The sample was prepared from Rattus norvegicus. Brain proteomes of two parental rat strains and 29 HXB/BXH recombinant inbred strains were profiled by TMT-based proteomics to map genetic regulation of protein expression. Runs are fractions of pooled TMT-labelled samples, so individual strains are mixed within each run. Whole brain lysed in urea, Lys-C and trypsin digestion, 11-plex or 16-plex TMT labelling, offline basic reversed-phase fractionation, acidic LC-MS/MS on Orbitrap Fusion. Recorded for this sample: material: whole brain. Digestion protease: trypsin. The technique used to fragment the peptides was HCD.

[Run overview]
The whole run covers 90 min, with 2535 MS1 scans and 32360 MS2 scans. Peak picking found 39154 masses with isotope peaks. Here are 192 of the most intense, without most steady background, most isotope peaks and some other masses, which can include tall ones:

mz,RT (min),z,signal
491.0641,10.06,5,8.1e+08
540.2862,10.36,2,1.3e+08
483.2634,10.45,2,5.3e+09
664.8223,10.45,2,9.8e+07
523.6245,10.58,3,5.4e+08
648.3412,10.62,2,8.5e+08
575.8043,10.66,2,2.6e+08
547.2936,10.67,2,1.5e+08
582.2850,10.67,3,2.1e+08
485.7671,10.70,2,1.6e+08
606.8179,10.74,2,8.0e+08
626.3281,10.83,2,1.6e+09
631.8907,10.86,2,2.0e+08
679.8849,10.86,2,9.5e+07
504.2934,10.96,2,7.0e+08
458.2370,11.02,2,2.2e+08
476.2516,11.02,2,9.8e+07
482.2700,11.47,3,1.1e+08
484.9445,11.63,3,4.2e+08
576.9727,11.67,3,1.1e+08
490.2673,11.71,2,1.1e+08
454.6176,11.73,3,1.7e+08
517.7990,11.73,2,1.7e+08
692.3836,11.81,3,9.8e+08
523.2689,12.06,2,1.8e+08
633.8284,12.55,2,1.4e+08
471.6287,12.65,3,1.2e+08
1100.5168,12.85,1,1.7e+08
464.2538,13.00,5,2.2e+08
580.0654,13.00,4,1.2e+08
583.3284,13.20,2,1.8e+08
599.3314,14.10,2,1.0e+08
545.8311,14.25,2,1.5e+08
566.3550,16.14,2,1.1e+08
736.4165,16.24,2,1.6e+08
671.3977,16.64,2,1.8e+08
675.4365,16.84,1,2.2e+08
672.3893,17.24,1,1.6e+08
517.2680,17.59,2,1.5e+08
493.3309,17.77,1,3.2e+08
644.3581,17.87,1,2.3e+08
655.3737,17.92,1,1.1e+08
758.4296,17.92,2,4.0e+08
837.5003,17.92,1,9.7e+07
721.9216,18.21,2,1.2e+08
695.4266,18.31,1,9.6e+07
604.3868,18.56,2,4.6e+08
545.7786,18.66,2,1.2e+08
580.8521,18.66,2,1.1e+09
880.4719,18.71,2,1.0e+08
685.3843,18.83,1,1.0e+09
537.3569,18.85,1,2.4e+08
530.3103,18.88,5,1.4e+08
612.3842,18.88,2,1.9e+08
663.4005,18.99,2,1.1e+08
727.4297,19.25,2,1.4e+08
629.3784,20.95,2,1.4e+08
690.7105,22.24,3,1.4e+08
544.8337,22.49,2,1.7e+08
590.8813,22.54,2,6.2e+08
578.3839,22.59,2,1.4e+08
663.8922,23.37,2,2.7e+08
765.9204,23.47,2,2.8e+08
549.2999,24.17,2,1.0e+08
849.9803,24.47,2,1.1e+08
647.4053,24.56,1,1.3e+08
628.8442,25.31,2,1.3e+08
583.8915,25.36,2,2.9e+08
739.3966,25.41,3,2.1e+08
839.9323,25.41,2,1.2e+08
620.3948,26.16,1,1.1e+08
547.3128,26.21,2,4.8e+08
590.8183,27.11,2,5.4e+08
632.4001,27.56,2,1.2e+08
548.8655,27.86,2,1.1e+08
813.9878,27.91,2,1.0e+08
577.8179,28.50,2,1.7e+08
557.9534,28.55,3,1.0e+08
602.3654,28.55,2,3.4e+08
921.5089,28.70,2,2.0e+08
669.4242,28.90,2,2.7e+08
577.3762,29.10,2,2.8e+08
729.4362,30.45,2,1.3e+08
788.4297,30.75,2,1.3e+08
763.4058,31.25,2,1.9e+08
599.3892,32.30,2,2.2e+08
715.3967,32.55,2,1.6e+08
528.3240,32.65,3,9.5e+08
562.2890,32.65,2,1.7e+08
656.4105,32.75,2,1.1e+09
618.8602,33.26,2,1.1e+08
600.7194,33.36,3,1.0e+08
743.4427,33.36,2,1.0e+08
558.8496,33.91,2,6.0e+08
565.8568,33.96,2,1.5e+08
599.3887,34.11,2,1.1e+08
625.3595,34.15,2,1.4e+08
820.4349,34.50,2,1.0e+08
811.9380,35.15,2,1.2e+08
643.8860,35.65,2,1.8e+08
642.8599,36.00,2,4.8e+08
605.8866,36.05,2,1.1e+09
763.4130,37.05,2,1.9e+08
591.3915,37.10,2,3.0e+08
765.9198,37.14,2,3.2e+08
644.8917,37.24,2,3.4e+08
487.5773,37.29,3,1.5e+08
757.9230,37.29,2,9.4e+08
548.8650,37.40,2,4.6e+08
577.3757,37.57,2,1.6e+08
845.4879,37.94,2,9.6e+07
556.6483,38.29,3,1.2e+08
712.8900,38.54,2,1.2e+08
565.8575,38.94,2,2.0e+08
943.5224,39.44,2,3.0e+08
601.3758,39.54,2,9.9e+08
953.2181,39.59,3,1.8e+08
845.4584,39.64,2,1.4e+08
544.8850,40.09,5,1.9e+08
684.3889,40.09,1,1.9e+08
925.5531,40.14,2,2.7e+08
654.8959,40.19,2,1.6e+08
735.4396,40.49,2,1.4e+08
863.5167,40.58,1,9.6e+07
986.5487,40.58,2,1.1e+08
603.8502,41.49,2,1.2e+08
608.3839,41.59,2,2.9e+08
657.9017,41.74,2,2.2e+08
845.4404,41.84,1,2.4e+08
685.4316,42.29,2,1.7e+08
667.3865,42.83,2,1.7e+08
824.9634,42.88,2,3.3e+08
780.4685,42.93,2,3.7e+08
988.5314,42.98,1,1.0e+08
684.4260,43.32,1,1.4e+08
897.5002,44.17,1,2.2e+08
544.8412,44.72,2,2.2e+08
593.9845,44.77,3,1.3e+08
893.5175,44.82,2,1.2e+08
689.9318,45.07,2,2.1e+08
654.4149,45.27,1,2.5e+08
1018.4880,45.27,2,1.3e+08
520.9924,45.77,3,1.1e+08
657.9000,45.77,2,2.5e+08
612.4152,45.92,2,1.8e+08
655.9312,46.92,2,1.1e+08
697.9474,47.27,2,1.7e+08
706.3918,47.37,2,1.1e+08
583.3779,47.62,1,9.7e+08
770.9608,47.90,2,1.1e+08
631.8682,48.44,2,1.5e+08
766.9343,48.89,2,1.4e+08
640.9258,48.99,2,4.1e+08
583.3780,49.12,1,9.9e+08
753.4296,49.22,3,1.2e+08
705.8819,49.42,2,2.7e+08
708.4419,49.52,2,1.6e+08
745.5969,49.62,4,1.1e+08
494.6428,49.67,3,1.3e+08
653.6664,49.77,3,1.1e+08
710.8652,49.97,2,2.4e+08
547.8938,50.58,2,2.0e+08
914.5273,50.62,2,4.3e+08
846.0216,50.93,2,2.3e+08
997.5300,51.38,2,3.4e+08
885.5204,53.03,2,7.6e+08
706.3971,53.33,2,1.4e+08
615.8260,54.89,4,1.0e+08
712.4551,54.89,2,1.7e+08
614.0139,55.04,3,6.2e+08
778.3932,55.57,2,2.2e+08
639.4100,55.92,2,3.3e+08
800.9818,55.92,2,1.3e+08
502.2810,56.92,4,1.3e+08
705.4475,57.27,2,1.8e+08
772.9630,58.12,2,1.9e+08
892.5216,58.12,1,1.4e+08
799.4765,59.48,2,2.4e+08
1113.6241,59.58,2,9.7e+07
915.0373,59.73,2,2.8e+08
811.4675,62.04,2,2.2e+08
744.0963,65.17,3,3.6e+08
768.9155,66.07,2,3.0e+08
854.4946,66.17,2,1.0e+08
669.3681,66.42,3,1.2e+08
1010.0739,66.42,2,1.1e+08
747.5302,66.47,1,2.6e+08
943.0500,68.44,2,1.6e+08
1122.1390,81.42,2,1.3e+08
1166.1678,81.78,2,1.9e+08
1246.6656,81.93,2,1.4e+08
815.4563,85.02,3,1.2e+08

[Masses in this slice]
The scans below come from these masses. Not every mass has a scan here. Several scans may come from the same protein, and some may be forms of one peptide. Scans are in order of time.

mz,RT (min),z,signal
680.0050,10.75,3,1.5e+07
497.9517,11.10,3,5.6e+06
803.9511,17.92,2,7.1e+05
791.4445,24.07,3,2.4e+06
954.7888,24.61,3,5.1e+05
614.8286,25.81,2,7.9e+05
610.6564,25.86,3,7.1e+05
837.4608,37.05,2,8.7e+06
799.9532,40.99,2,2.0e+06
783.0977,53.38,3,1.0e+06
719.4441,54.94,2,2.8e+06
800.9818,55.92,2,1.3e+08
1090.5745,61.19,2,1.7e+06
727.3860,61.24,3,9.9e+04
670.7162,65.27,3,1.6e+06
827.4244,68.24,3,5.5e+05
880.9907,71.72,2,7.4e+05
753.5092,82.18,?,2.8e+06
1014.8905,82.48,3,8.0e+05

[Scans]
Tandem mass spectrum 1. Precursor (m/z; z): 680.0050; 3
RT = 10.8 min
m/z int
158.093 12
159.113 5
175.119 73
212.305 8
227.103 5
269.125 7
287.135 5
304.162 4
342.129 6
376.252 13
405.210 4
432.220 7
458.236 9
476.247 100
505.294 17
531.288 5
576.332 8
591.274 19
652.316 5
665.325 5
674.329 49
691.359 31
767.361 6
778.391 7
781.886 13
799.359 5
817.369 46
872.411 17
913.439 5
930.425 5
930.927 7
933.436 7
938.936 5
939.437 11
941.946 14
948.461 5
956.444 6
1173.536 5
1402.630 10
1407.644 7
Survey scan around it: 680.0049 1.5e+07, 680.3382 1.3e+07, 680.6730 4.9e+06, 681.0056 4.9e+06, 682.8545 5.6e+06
Rank 1: [TMTpro]-AEADSTSVRPEDATER (confidence 0.99)
Ion assignments:
- y4, 476.25
- y1, 175.12
- y12^2, 674.33
- y7, 817.37
- b4, 691.36
- y5, 591.27
- b2, 505.29
- b1, 376.25
- b12^2, 781.89
- y1-NH3, 158.09
- y4-H2O, 458.24
- b3, 576.33
- b5, 778.39
- int. PED, 342.13
- y14^2, 767.36
- y8-NH3, 956.44
- y12-H2O^2, 665.33
- y2-NH3, 287.14
- y7-H2O, 799.36
- int. PE, 227.10
- b7-H2O, 948.46
- y2, 304.16
- y3, 405.21

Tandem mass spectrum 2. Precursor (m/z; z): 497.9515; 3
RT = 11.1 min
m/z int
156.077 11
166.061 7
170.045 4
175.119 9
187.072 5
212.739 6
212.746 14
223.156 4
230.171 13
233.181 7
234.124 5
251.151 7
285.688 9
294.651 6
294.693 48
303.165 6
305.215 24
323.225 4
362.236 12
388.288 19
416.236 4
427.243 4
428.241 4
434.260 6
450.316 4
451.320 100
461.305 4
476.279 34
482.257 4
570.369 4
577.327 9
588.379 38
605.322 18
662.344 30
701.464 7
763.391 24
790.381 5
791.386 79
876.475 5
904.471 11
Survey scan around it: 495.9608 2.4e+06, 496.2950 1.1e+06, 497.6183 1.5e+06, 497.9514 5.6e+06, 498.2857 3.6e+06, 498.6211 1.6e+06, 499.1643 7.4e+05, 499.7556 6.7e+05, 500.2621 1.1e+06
Rank 1: [TMTpro]-GNEGEIHK[TMTpro] (confidence 0.99)
Ion assignments:
- y1, 451.32
- b5, 791.39
- y2^2, 294.69
- y2, 588.38
- b2, 476.28
- b4, 662.34
- a5, 763.39
- cleaved tag, 305.22
- b3, 605.32
- b1, 362.24
- b6, 904.47
- a3, 577.33
- int. IH, 251.15
- y3, 701.46
- a6, 876.48
- int. EG, 187.07
- y2-H2O, 570.37
- int. IH-CO, 223.16

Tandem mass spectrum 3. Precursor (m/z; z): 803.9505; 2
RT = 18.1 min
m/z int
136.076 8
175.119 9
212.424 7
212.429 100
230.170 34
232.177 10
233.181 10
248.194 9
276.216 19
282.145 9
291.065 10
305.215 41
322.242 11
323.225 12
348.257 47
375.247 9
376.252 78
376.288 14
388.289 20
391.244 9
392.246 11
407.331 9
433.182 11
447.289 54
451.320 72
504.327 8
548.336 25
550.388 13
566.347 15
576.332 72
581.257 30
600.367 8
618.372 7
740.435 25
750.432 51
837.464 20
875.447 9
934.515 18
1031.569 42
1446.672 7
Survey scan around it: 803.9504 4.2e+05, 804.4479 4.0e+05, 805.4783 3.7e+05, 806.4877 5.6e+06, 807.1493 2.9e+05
Rank 1: [TMTpro]-AAEPPSPSDK[TMTpro] (confidence 0.99)
Ion assignments:
- b1, 376.25
- y1, 451.32
- b3, 576.33
- b2, 447.29
- y4, 750.43
- a1, 348.26
- y7, 1031.57
- cleaved tag, 305.22
- int. PPSPSD, 581.26
- a3, 548.34
- y5, 837.46
- y6, 934.52
- y2, 566.35
- int. PPS, 282.15

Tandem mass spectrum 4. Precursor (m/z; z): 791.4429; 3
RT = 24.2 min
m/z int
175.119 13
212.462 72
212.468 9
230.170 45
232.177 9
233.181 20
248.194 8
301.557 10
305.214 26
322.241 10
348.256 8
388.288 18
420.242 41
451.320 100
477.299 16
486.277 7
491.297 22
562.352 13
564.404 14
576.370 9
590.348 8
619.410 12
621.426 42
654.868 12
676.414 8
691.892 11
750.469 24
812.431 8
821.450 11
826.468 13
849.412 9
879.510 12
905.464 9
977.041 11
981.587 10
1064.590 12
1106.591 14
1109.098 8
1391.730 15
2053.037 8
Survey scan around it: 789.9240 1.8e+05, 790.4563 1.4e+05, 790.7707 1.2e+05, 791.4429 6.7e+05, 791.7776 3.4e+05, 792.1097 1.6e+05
Rank 1: [TMTpro]-DK[TMTpro]EPTEGQEEGLK[TMTpro] (confidence 0.99)
Ion assignments:
- y1, 451.32
- y3, 621.43
- b1, 420.24
- cleaved tag, 305.21
- y4, 750.47
- b3^2, 491.30
- y10, 1391.73
- y2, 564.40
- int. K[TMTpro]E, 562.35
- y7, 1064.59
- y5, 879.51
- b6^2, 654.87
- y12^2, 977.04
- b3, 981.59
- b5^2, 590.35

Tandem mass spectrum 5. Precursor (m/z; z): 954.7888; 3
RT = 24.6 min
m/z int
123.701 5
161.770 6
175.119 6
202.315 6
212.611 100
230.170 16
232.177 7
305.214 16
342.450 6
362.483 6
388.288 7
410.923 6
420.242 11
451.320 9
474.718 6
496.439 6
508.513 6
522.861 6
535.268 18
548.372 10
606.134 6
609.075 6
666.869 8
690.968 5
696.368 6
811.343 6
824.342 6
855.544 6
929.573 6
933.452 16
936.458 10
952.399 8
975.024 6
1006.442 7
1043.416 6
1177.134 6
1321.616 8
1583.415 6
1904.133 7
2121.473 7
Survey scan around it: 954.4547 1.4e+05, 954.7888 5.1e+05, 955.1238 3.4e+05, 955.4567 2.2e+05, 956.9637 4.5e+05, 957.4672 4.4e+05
Rank 1: [TMTpro]-DDC[Carbamidomethyl]EQM[Oxidation]TGLC[Carbamidomethyl]SC[Carbamidomethyl]RPGVAGPK[TMTpro] (confidence 0.90)
Ion assignments:
- b2, 535.27
- precursor-CH4SO^3, 933.45
- cleaved tag, 305.21
- b1, 420.24
- y2, 548.37
- y1, 451.32
- y10^2, 666.87
- b5, 952.40
- y7, 929.57
- b4, 824.34

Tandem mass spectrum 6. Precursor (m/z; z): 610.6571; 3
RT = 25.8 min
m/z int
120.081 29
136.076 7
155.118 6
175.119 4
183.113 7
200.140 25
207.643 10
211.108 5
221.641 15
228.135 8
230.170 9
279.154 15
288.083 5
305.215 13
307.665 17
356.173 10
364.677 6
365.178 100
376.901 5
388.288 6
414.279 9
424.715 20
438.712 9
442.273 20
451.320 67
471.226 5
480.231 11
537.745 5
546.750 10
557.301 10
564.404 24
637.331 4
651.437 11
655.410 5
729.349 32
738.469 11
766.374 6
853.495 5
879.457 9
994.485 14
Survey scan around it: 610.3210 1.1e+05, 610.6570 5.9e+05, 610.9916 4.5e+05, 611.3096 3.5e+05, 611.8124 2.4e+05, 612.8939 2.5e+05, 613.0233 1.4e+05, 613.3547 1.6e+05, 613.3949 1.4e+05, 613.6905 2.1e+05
Rank 1: [TMTpro]-HDGDFTDSSLK[TMTpro] (confidence 0.99)
Ion assignments:
- b4^2, 365.18
- y1, 451.32
- b4, 729.35
- immonium F, 120.08
- y2, 564.40
- b1, 442.27
- b3^2, 307.67
- b2^2, 279.15
- b1^2, 221.64
- cleaved tag, 305.22
- y3, 651.44
- y4, 738.47
- b6-H2O^2, 480.23
- b2, 557.30
- b7^2, 546.75
- b4-H2O^2, 356.17
- b5^2, 438.71
- a1, 414.28
- b7-H2O^2, 537.75
- int. DGD, 288.08
- y5, 853.50
- y9^2, 637.33

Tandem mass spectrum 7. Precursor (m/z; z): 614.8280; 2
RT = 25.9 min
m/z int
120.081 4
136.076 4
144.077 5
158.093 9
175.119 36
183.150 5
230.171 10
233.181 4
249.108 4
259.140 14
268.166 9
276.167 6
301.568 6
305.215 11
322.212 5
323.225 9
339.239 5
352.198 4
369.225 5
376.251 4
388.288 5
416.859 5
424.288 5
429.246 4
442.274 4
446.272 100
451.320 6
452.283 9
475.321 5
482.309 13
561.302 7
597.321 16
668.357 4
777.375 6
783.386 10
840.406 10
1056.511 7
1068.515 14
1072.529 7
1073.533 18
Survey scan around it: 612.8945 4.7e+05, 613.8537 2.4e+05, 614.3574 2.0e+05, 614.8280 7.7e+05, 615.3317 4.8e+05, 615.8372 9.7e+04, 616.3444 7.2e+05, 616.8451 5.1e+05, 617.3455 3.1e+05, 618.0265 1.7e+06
Rank 1: [TMTpro]-FSEDGITR (confidence 0.99)
Ion assignments:
- y4, 446.27
- y1, 175.12
- y2-NH3, 259.14
- cleaved tag, 305.22
- b4, 783.39
- b5, 840.41
- b1, 452.28
- y1-NH3, 158.09
- y5, 561.30
- y2, 276.17
- y7, 777.38
- a1, 424.29
- immonium F, 120.08
- y4-NH3, 429.25
- b3, 668.36

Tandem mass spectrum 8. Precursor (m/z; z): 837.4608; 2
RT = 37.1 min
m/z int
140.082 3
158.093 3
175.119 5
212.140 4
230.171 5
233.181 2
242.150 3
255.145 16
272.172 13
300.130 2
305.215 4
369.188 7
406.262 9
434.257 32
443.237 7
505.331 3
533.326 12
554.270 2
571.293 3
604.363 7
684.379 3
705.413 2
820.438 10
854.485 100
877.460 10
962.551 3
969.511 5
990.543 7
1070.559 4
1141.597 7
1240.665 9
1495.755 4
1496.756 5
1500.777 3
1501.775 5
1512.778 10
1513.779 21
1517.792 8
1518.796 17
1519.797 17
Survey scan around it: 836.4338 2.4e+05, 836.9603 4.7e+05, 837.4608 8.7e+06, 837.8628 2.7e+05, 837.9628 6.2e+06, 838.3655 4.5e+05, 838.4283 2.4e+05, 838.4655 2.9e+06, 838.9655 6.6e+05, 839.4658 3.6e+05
Rank 1: [TMTpro]-EVATDGLLQGNPR (confidence 0.99)
Ion assignments:
- y8, 854.49
- b1, 434.26
- y2-NH3, 255.15
- y2, 272.17
- b2, 533.33
- b6, 877.46
- b5, 820.44
- y12, 1240.67
- a1, 406.26
- y11, 1141.60
- b7, 990.54
- y3-NH3, 369.19
- y4, 443.24
- b3, 604.36
- y1, 175.12
- y9, 969.51
- cleaved tag, 305.22
- y10, 1070.56
- a2, 505.33
- y6, 684.38
- y5, 571.29
- y1-NH3, 158.09
- int. LQ, 242.15
- a7, 962.55
- int. QGN, 300.13
- y5-NH3, 554.27
- b4, 705.41

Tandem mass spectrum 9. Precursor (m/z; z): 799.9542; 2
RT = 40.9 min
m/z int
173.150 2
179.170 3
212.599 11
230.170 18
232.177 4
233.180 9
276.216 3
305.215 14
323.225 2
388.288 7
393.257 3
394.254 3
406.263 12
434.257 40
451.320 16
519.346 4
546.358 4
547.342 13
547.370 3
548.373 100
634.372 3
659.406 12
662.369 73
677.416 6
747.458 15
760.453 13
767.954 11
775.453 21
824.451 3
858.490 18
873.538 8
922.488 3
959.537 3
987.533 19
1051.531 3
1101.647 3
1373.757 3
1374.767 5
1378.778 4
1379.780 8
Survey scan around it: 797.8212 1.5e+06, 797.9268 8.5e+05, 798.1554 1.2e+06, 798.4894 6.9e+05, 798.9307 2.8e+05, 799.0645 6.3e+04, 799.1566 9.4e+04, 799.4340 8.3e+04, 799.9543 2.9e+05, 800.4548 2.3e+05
Rank 1: [TMTpro]-ELDIM[Oxidation]EPK[TMTpro] (confidence 0.99)
Ion assignments:
- y2, 548.37
- b3, 662.37
- b1, 434.26
- b4, 775.45
- b6-CH4SO, 987.53
- b5-CH4SO, 858.49
- y1, 451.32
- a4, 747.46
- cleaved tag, 305.22
- y4-CH4SO, 760.45
- b2, 547.34
- y3-H2O, 659.41
- a1, 406.26
- precursor-CH4SO^2, 767.95
- y5-CH4SO, 873.54
- y3, 677.42
- a2, 519.35
- b6, 1051.53
- a3, 634.37
- b5, 922.49
- y7-CH4SO, 1101.65
- y4, 824.45

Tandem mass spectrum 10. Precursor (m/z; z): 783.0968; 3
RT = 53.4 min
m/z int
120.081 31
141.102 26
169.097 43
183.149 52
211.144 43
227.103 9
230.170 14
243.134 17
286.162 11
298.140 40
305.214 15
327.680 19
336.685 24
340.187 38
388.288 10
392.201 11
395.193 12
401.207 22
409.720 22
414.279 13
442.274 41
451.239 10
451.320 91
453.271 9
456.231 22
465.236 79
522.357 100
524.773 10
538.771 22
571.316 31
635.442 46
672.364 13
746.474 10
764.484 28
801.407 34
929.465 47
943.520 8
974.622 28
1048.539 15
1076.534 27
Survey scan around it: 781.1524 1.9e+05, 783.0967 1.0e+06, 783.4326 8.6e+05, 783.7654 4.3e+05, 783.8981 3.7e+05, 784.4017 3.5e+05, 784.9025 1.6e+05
Rank 1: [TMTpro]-HETEQFPAEPLELAK[TMTpro] (confidence 0.99)
Ion assignments:
- y2, 522.36
- y1, 451.32
- b5^2, 465.24
- int. PL-CO, 183.15
- b5, 929.47
- y3, 635.44
- int. PA, 169.10
- int. PL, 211.14
- b1, 442.27
- int. PAE, 298.14
- int. EPL, 340.19
- b4, 801.41
- immonium F, 120.08
- b2, 571.32
- y4, 764.48
- y6, 974.62
- b6, 1076.53
- int. PA-CO, 141.10
- b3^2, 336.69
- b4^2, 401.21
- b6^2, 538.77
- b5-H2O^2, 456.23
- b3-H2O^2, 327.68
- int. LE, 243.13
- a6, 1048.54
- cleaved tag, 305.21
- b3, 672.36
- a1, 414.28
- int. PAEP, 395.19
- b4-H2O^2, 392.20
- b2^2, 286.16
- y4-H2O, 746.47
- int. EP, 227.10
- int. PLEL, 453.27

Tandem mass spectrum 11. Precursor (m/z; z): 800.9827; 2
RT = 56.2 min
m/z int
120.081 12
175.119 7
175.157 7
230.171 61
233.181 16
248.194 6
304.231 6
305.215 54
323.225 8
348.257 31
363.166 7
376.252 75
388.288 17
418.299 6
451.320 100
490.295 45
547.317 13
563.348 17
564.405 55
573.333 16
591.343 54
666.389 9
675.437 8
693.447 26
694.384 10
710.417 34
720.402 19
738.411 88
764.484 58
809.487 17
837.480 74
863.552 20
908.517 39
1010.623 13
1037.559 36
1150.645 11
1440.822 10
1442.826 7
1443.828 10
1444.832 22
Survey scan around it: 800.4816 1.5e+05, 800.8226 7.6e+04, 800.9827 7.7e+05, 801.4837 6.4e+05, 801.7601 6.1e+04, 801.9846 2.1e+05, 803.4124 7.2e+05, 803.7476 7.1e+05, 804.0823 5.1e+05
Rank 1: [TMTpro]-ANTFVAELK[TMTpro] (confidence 0.99)
Ion assignments:
- y1, 451.32
- b4, 738.41
- b1, 376.25
- b5, 837.48
- y4, 764.48
- y2, 564.41
- b3, 591.34
- cleaved tag, 305.22
- b2, 490.30
- b6, 908.52
- b7, 1037.56
- a4, 710.42
- a1, 348.26
- y3, 693.45
- y5, 863.55
- b4-H2O, 720.40
- a3, 563.35
- a5, 809.49
- b3-H2O, 573.33
- y6, 1010.62
- immonium F, 120.08
- b8, 1150.65
- y3-H2O, 675.44
- int. NTF, 363.17

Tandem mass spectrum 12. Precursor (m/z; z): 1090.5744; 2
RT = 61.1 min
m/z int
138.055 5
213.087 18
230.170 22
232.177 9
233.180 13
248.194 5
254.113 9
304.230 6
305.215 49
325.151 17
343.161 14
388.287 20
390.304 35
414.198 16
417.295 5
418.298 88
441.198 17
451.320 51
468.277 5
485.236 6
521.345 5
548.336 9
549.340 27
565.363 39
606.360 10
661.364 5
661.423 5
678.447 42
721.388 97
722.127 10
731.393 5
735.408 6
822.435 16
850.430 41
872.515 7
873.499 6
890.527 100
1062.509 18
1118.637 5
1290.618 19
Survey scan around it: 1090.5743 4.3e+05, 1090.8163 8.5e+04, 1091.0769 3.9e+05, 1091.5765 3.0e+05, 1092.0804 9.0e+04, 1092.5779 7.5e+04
Rank 1: [TMTpro]-LMGDEPDLDPDINK[TMTpro] (confidence 0.99)
Ion assignments:
- y5, 890.53
- b4, 721.39
- b1, 418.30
- y1, 451.32
- cleaved tag, 305.22
- y3, 678.45
- b5, 850.43
- y2, 565.36
- a1, 390.30
- b2, 549.34
- b9, 1290.62
- int. PD, 213.09
- b7, 1062.51
- int. PDLD, 441.20
- a5, 822.44
- int. DIN, 343.16
- b3, 606.36
- y2-NH3, 548.34
- y5-H2O, 872.52
- y5-NH3, 873.50
- y7, 1118.64
- a2, 521.35
- y3-NH3, 661.42

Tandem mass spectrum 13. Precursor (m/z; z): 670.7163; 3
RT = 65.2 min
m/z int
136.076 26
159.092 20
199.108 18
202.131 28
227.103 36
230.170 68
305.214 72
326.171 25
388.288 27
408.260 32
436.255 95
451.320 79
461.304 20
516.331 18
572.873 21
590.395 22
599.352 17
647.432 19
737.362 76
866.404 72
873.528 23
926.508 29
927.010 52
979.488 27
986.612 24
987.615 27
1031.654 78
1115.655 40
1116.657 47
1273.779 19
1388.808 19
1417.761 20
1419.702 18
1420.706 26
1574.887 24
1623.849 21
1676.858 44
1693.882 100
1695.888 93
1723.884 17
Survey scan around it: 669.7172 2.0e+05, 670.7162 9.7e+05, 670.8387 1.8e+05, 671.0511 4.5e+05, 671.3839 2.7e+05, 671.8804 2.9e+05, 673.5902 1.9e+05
Rank 1: [TMTpro]-MWDELPEVVRK[TMTpro] (confidence 0.99)
Ion assignments:
- b1, 436.26
- y1, 451.32
- y6, 1031.65
- b3, 737.36
- b4, 866.40
- cleaved tag, 305.21
- a1, 408.26
- b5, 979.49
- int. PEV, 326.17
- y10, 1574.89
- y2-NH3, 590.40
- y7^2, 572.87
- immonium W, 159.09
- y8, 1273.78
- y9, 1388.81
- y6^2, 516.33

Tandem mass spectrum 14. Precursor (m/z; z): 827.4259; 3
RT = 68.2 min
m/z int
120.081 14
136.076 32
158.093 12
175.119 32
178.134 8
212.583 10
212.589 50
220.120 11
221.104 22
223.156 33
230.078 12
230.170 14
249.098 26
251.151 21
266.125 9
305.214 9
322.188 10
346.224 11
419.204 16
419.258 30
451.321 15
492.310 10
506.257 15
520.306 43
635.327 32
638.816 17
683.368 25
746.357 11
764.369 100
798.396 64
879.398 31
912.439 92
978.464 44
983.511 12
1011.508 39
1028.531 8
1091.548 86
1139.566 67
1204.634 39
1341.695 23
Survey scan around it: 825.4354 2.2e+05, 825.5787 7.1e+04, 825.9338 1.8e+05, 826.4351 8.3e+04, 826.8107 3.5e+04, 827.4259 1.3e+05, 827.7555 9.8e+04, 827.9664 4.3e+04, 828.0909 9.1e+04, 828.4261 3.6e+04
Rank 1: [TMTpro]-NTYDNVQHIIVDEAQNFR (confidence 0.99)
Ion assignments:
- y6, 764.37
- b5, 912.44
- y9, 1091.55
- b7, 1139.57
- b4, 798.40
- y8, 978.46
- b2, 520.31
- y10, 1204.63
- b6, 1011.51
- int. HI-CO, 223.16
- immonium Y, 136.08
- y5, 635.33
- y1, 175.12
- y7, 879.40
- b1, 419.26
- b3, 683.37
- y11, 1341.70
- int. HI, 251.15
- b8^2, 638.82
- y3-NH3, 419.20
- immonium F, 120.08
- a6, 983.51
- y1-NH3, 158.09
- int. DN, 230.08
- y6-H2O, 746.36
- y2, 322.19
- a2, 492.31
- int. QH, 266.13
- cleaved tag, 305.21

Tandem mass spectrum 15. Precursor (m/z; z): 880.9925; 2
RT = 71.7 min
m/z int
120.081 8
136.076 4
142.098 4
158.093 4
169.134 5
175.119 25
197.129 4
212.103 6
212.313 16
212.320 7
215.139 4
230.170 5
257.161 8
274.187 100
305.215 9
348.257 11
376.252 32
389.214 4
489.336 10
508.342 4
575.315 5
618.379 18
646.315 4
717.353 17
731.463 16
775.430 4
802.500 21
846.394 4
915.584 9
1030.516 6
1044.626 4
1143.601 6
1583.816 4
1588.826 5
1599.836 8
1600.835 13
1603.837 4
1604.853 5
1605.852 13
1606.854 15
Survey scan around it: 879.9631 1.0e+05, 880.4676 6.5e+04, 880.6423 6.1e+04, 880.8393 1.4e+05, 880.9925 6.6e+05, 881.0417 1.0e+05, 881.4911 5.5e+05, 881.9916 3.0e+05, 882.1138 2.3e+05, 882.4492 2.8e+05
Rank 1: [TMTpro]-ALELAIEAGAEDVR (confidence 0.99)
Ion assignments:
- y2, 274.19
- b1, 376.25
- y1, 175.12
- b5, 802.50
- b3, 618.38
- y7, 717.35
- b4, 731.46
- a1, 348.26
- b2, 489.34
- cleaved tag, 305.22
- b6, 915.58
- y2-NH3, 257.16
- y11, 1143.60
- y10, 1030.52
- y1-NH3, 158.09
- y3, 389.21
- b7, 1044.63
- y6, 646.32
- y8, 846.39

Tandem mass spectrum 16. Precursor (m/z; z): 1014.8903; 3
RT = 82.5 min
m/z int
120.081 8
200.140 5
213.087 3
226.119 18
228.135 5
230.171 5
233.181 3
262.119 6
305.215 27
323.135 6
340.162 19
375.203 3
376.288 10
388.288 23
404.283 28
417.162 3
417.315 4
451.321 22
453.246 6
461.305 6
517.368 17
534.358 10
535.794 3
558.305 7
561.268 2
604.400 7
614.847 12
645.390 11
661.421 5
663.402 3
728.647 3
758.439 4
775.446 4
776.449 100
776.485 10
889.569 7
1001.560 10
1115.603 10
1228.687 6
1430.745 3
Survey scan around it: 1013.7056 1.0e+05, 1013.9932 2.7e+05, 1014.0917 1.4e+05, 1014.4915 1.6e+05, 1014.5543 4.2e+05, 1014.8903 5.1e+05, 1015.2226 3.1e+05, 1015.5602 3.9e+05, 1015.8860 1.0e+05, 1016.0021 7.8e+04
Rank 1: [TMTpro]-VLSGDPQNISDVDAFNLLLEM[Oxidation]K[TMTpro] (confidence 0.90)
Ion assignments:
- b5, 776.45
- b1, 404.28
- cleaved tag, 305.22
- y1, 451.32
- int. PQN, 340.16
- int. PQ, 226.12
- b2, 517.37
- y4-CH4SO, 776.49
- b7, 1001.56
- y2-CH4SO, 534.36
- b8, 1115.60
- a1, 376.29
- immonium F, 120.08
- b3, 604.40
- y5-CH4SO, 889.57
- b9, 1228.69
- int. PQNI, 453.25
- int. FN, 262.12
- b4, 661.42
- int. NI, 228.14
- int. NI-CO, 200.14
- b5-H2O, 758.44
- int. FNL, 375.20
- y3-CH4SO, 663.40
- int. DP, 213.09
- b11, 1430.75
- int. SDVD, 417.16

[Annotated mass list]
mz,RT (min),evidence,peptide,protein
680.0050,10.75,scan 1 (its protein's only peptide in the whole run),[TMTpro]-AEADSTSVRPEDATER,Inf2 (rests on one peptide)
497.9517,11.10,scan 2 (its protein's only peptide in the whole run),[TMTpro]-GNEGEIHK[TMTpro],Rnd2 (rests on one peptide)
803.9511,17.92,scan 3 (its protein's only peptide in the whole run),[TMTpro]-AAEPPSPSDK[TMTpro],Supv3l1 (rests on one peptide)
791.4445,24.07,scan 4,[TMTpro]-DK[TMTpro]EPTEGQEEGLK[TMTpro],Smarcc2
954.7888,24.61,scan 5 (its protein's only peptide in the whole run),[TMTpro]-DDC[Carbamidomethyl]EQM[Oxidation]TGLC[Carbamidomethyl]SC[Carbamidomethyl]RPGVAGPK[TMTpro],Agrn (rests on one peptide)
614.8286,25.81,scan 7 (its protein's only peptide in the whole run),[TMTpro]-FSEDGITR,Kndc1 (rests on one peptide)
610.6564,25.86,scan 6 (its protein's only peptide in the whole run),[TMTpro]-HDGDFTDSSLK[TMTpro],Arap2 (rests on one peptide)
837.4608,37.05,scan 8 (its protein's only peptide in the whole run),[TMTpro]-EVATDGLLQGNPR,Fkbp15 (rests on one peptide)
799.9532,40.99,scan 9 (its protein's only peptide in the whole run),[TMTpro]-ELDIM[Oxidation]EPK[TMTpro],Psmd2 (rests on one peptide)
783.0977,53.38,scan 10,[TMTpro]-HETEQFPAEPLELAK[TMTpro],Supt6h
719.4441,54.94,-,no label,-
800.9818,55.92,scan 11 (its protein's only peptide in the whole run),[TMTpro]-ANTFVAELK[TMTpro],Mdh2 (rests on one peptide)
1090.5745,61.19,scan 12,[TMTpro]-LMGDEPDLDPDINK[TMTpro],Usp9x
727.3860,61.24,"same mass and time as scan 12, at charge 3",[TMTpro]-LMGDEPDLDPDINK[TMTpro],Usp9x
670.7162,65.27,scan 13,[TMTpro]-MWDELPEVVRK[TMTpro],Bdh1
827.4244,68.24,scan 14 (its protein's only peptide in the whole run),[TMTpro]-NTYDNVQHIIVDEAQNFR,Slfn5 (rests on one peptide)
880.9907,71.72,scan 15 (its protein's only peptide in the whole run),[TMTpro]-ALELAIEAGAEDVR,Taco1 (rests on one peptide)
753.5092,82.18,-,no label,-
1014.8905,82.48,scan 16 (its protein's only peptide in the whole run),[TMTpro]-VLSGDPQNISDVDAFNLLLEM[Oxidation]K[TMTpro],Trabd (rests on one peptide)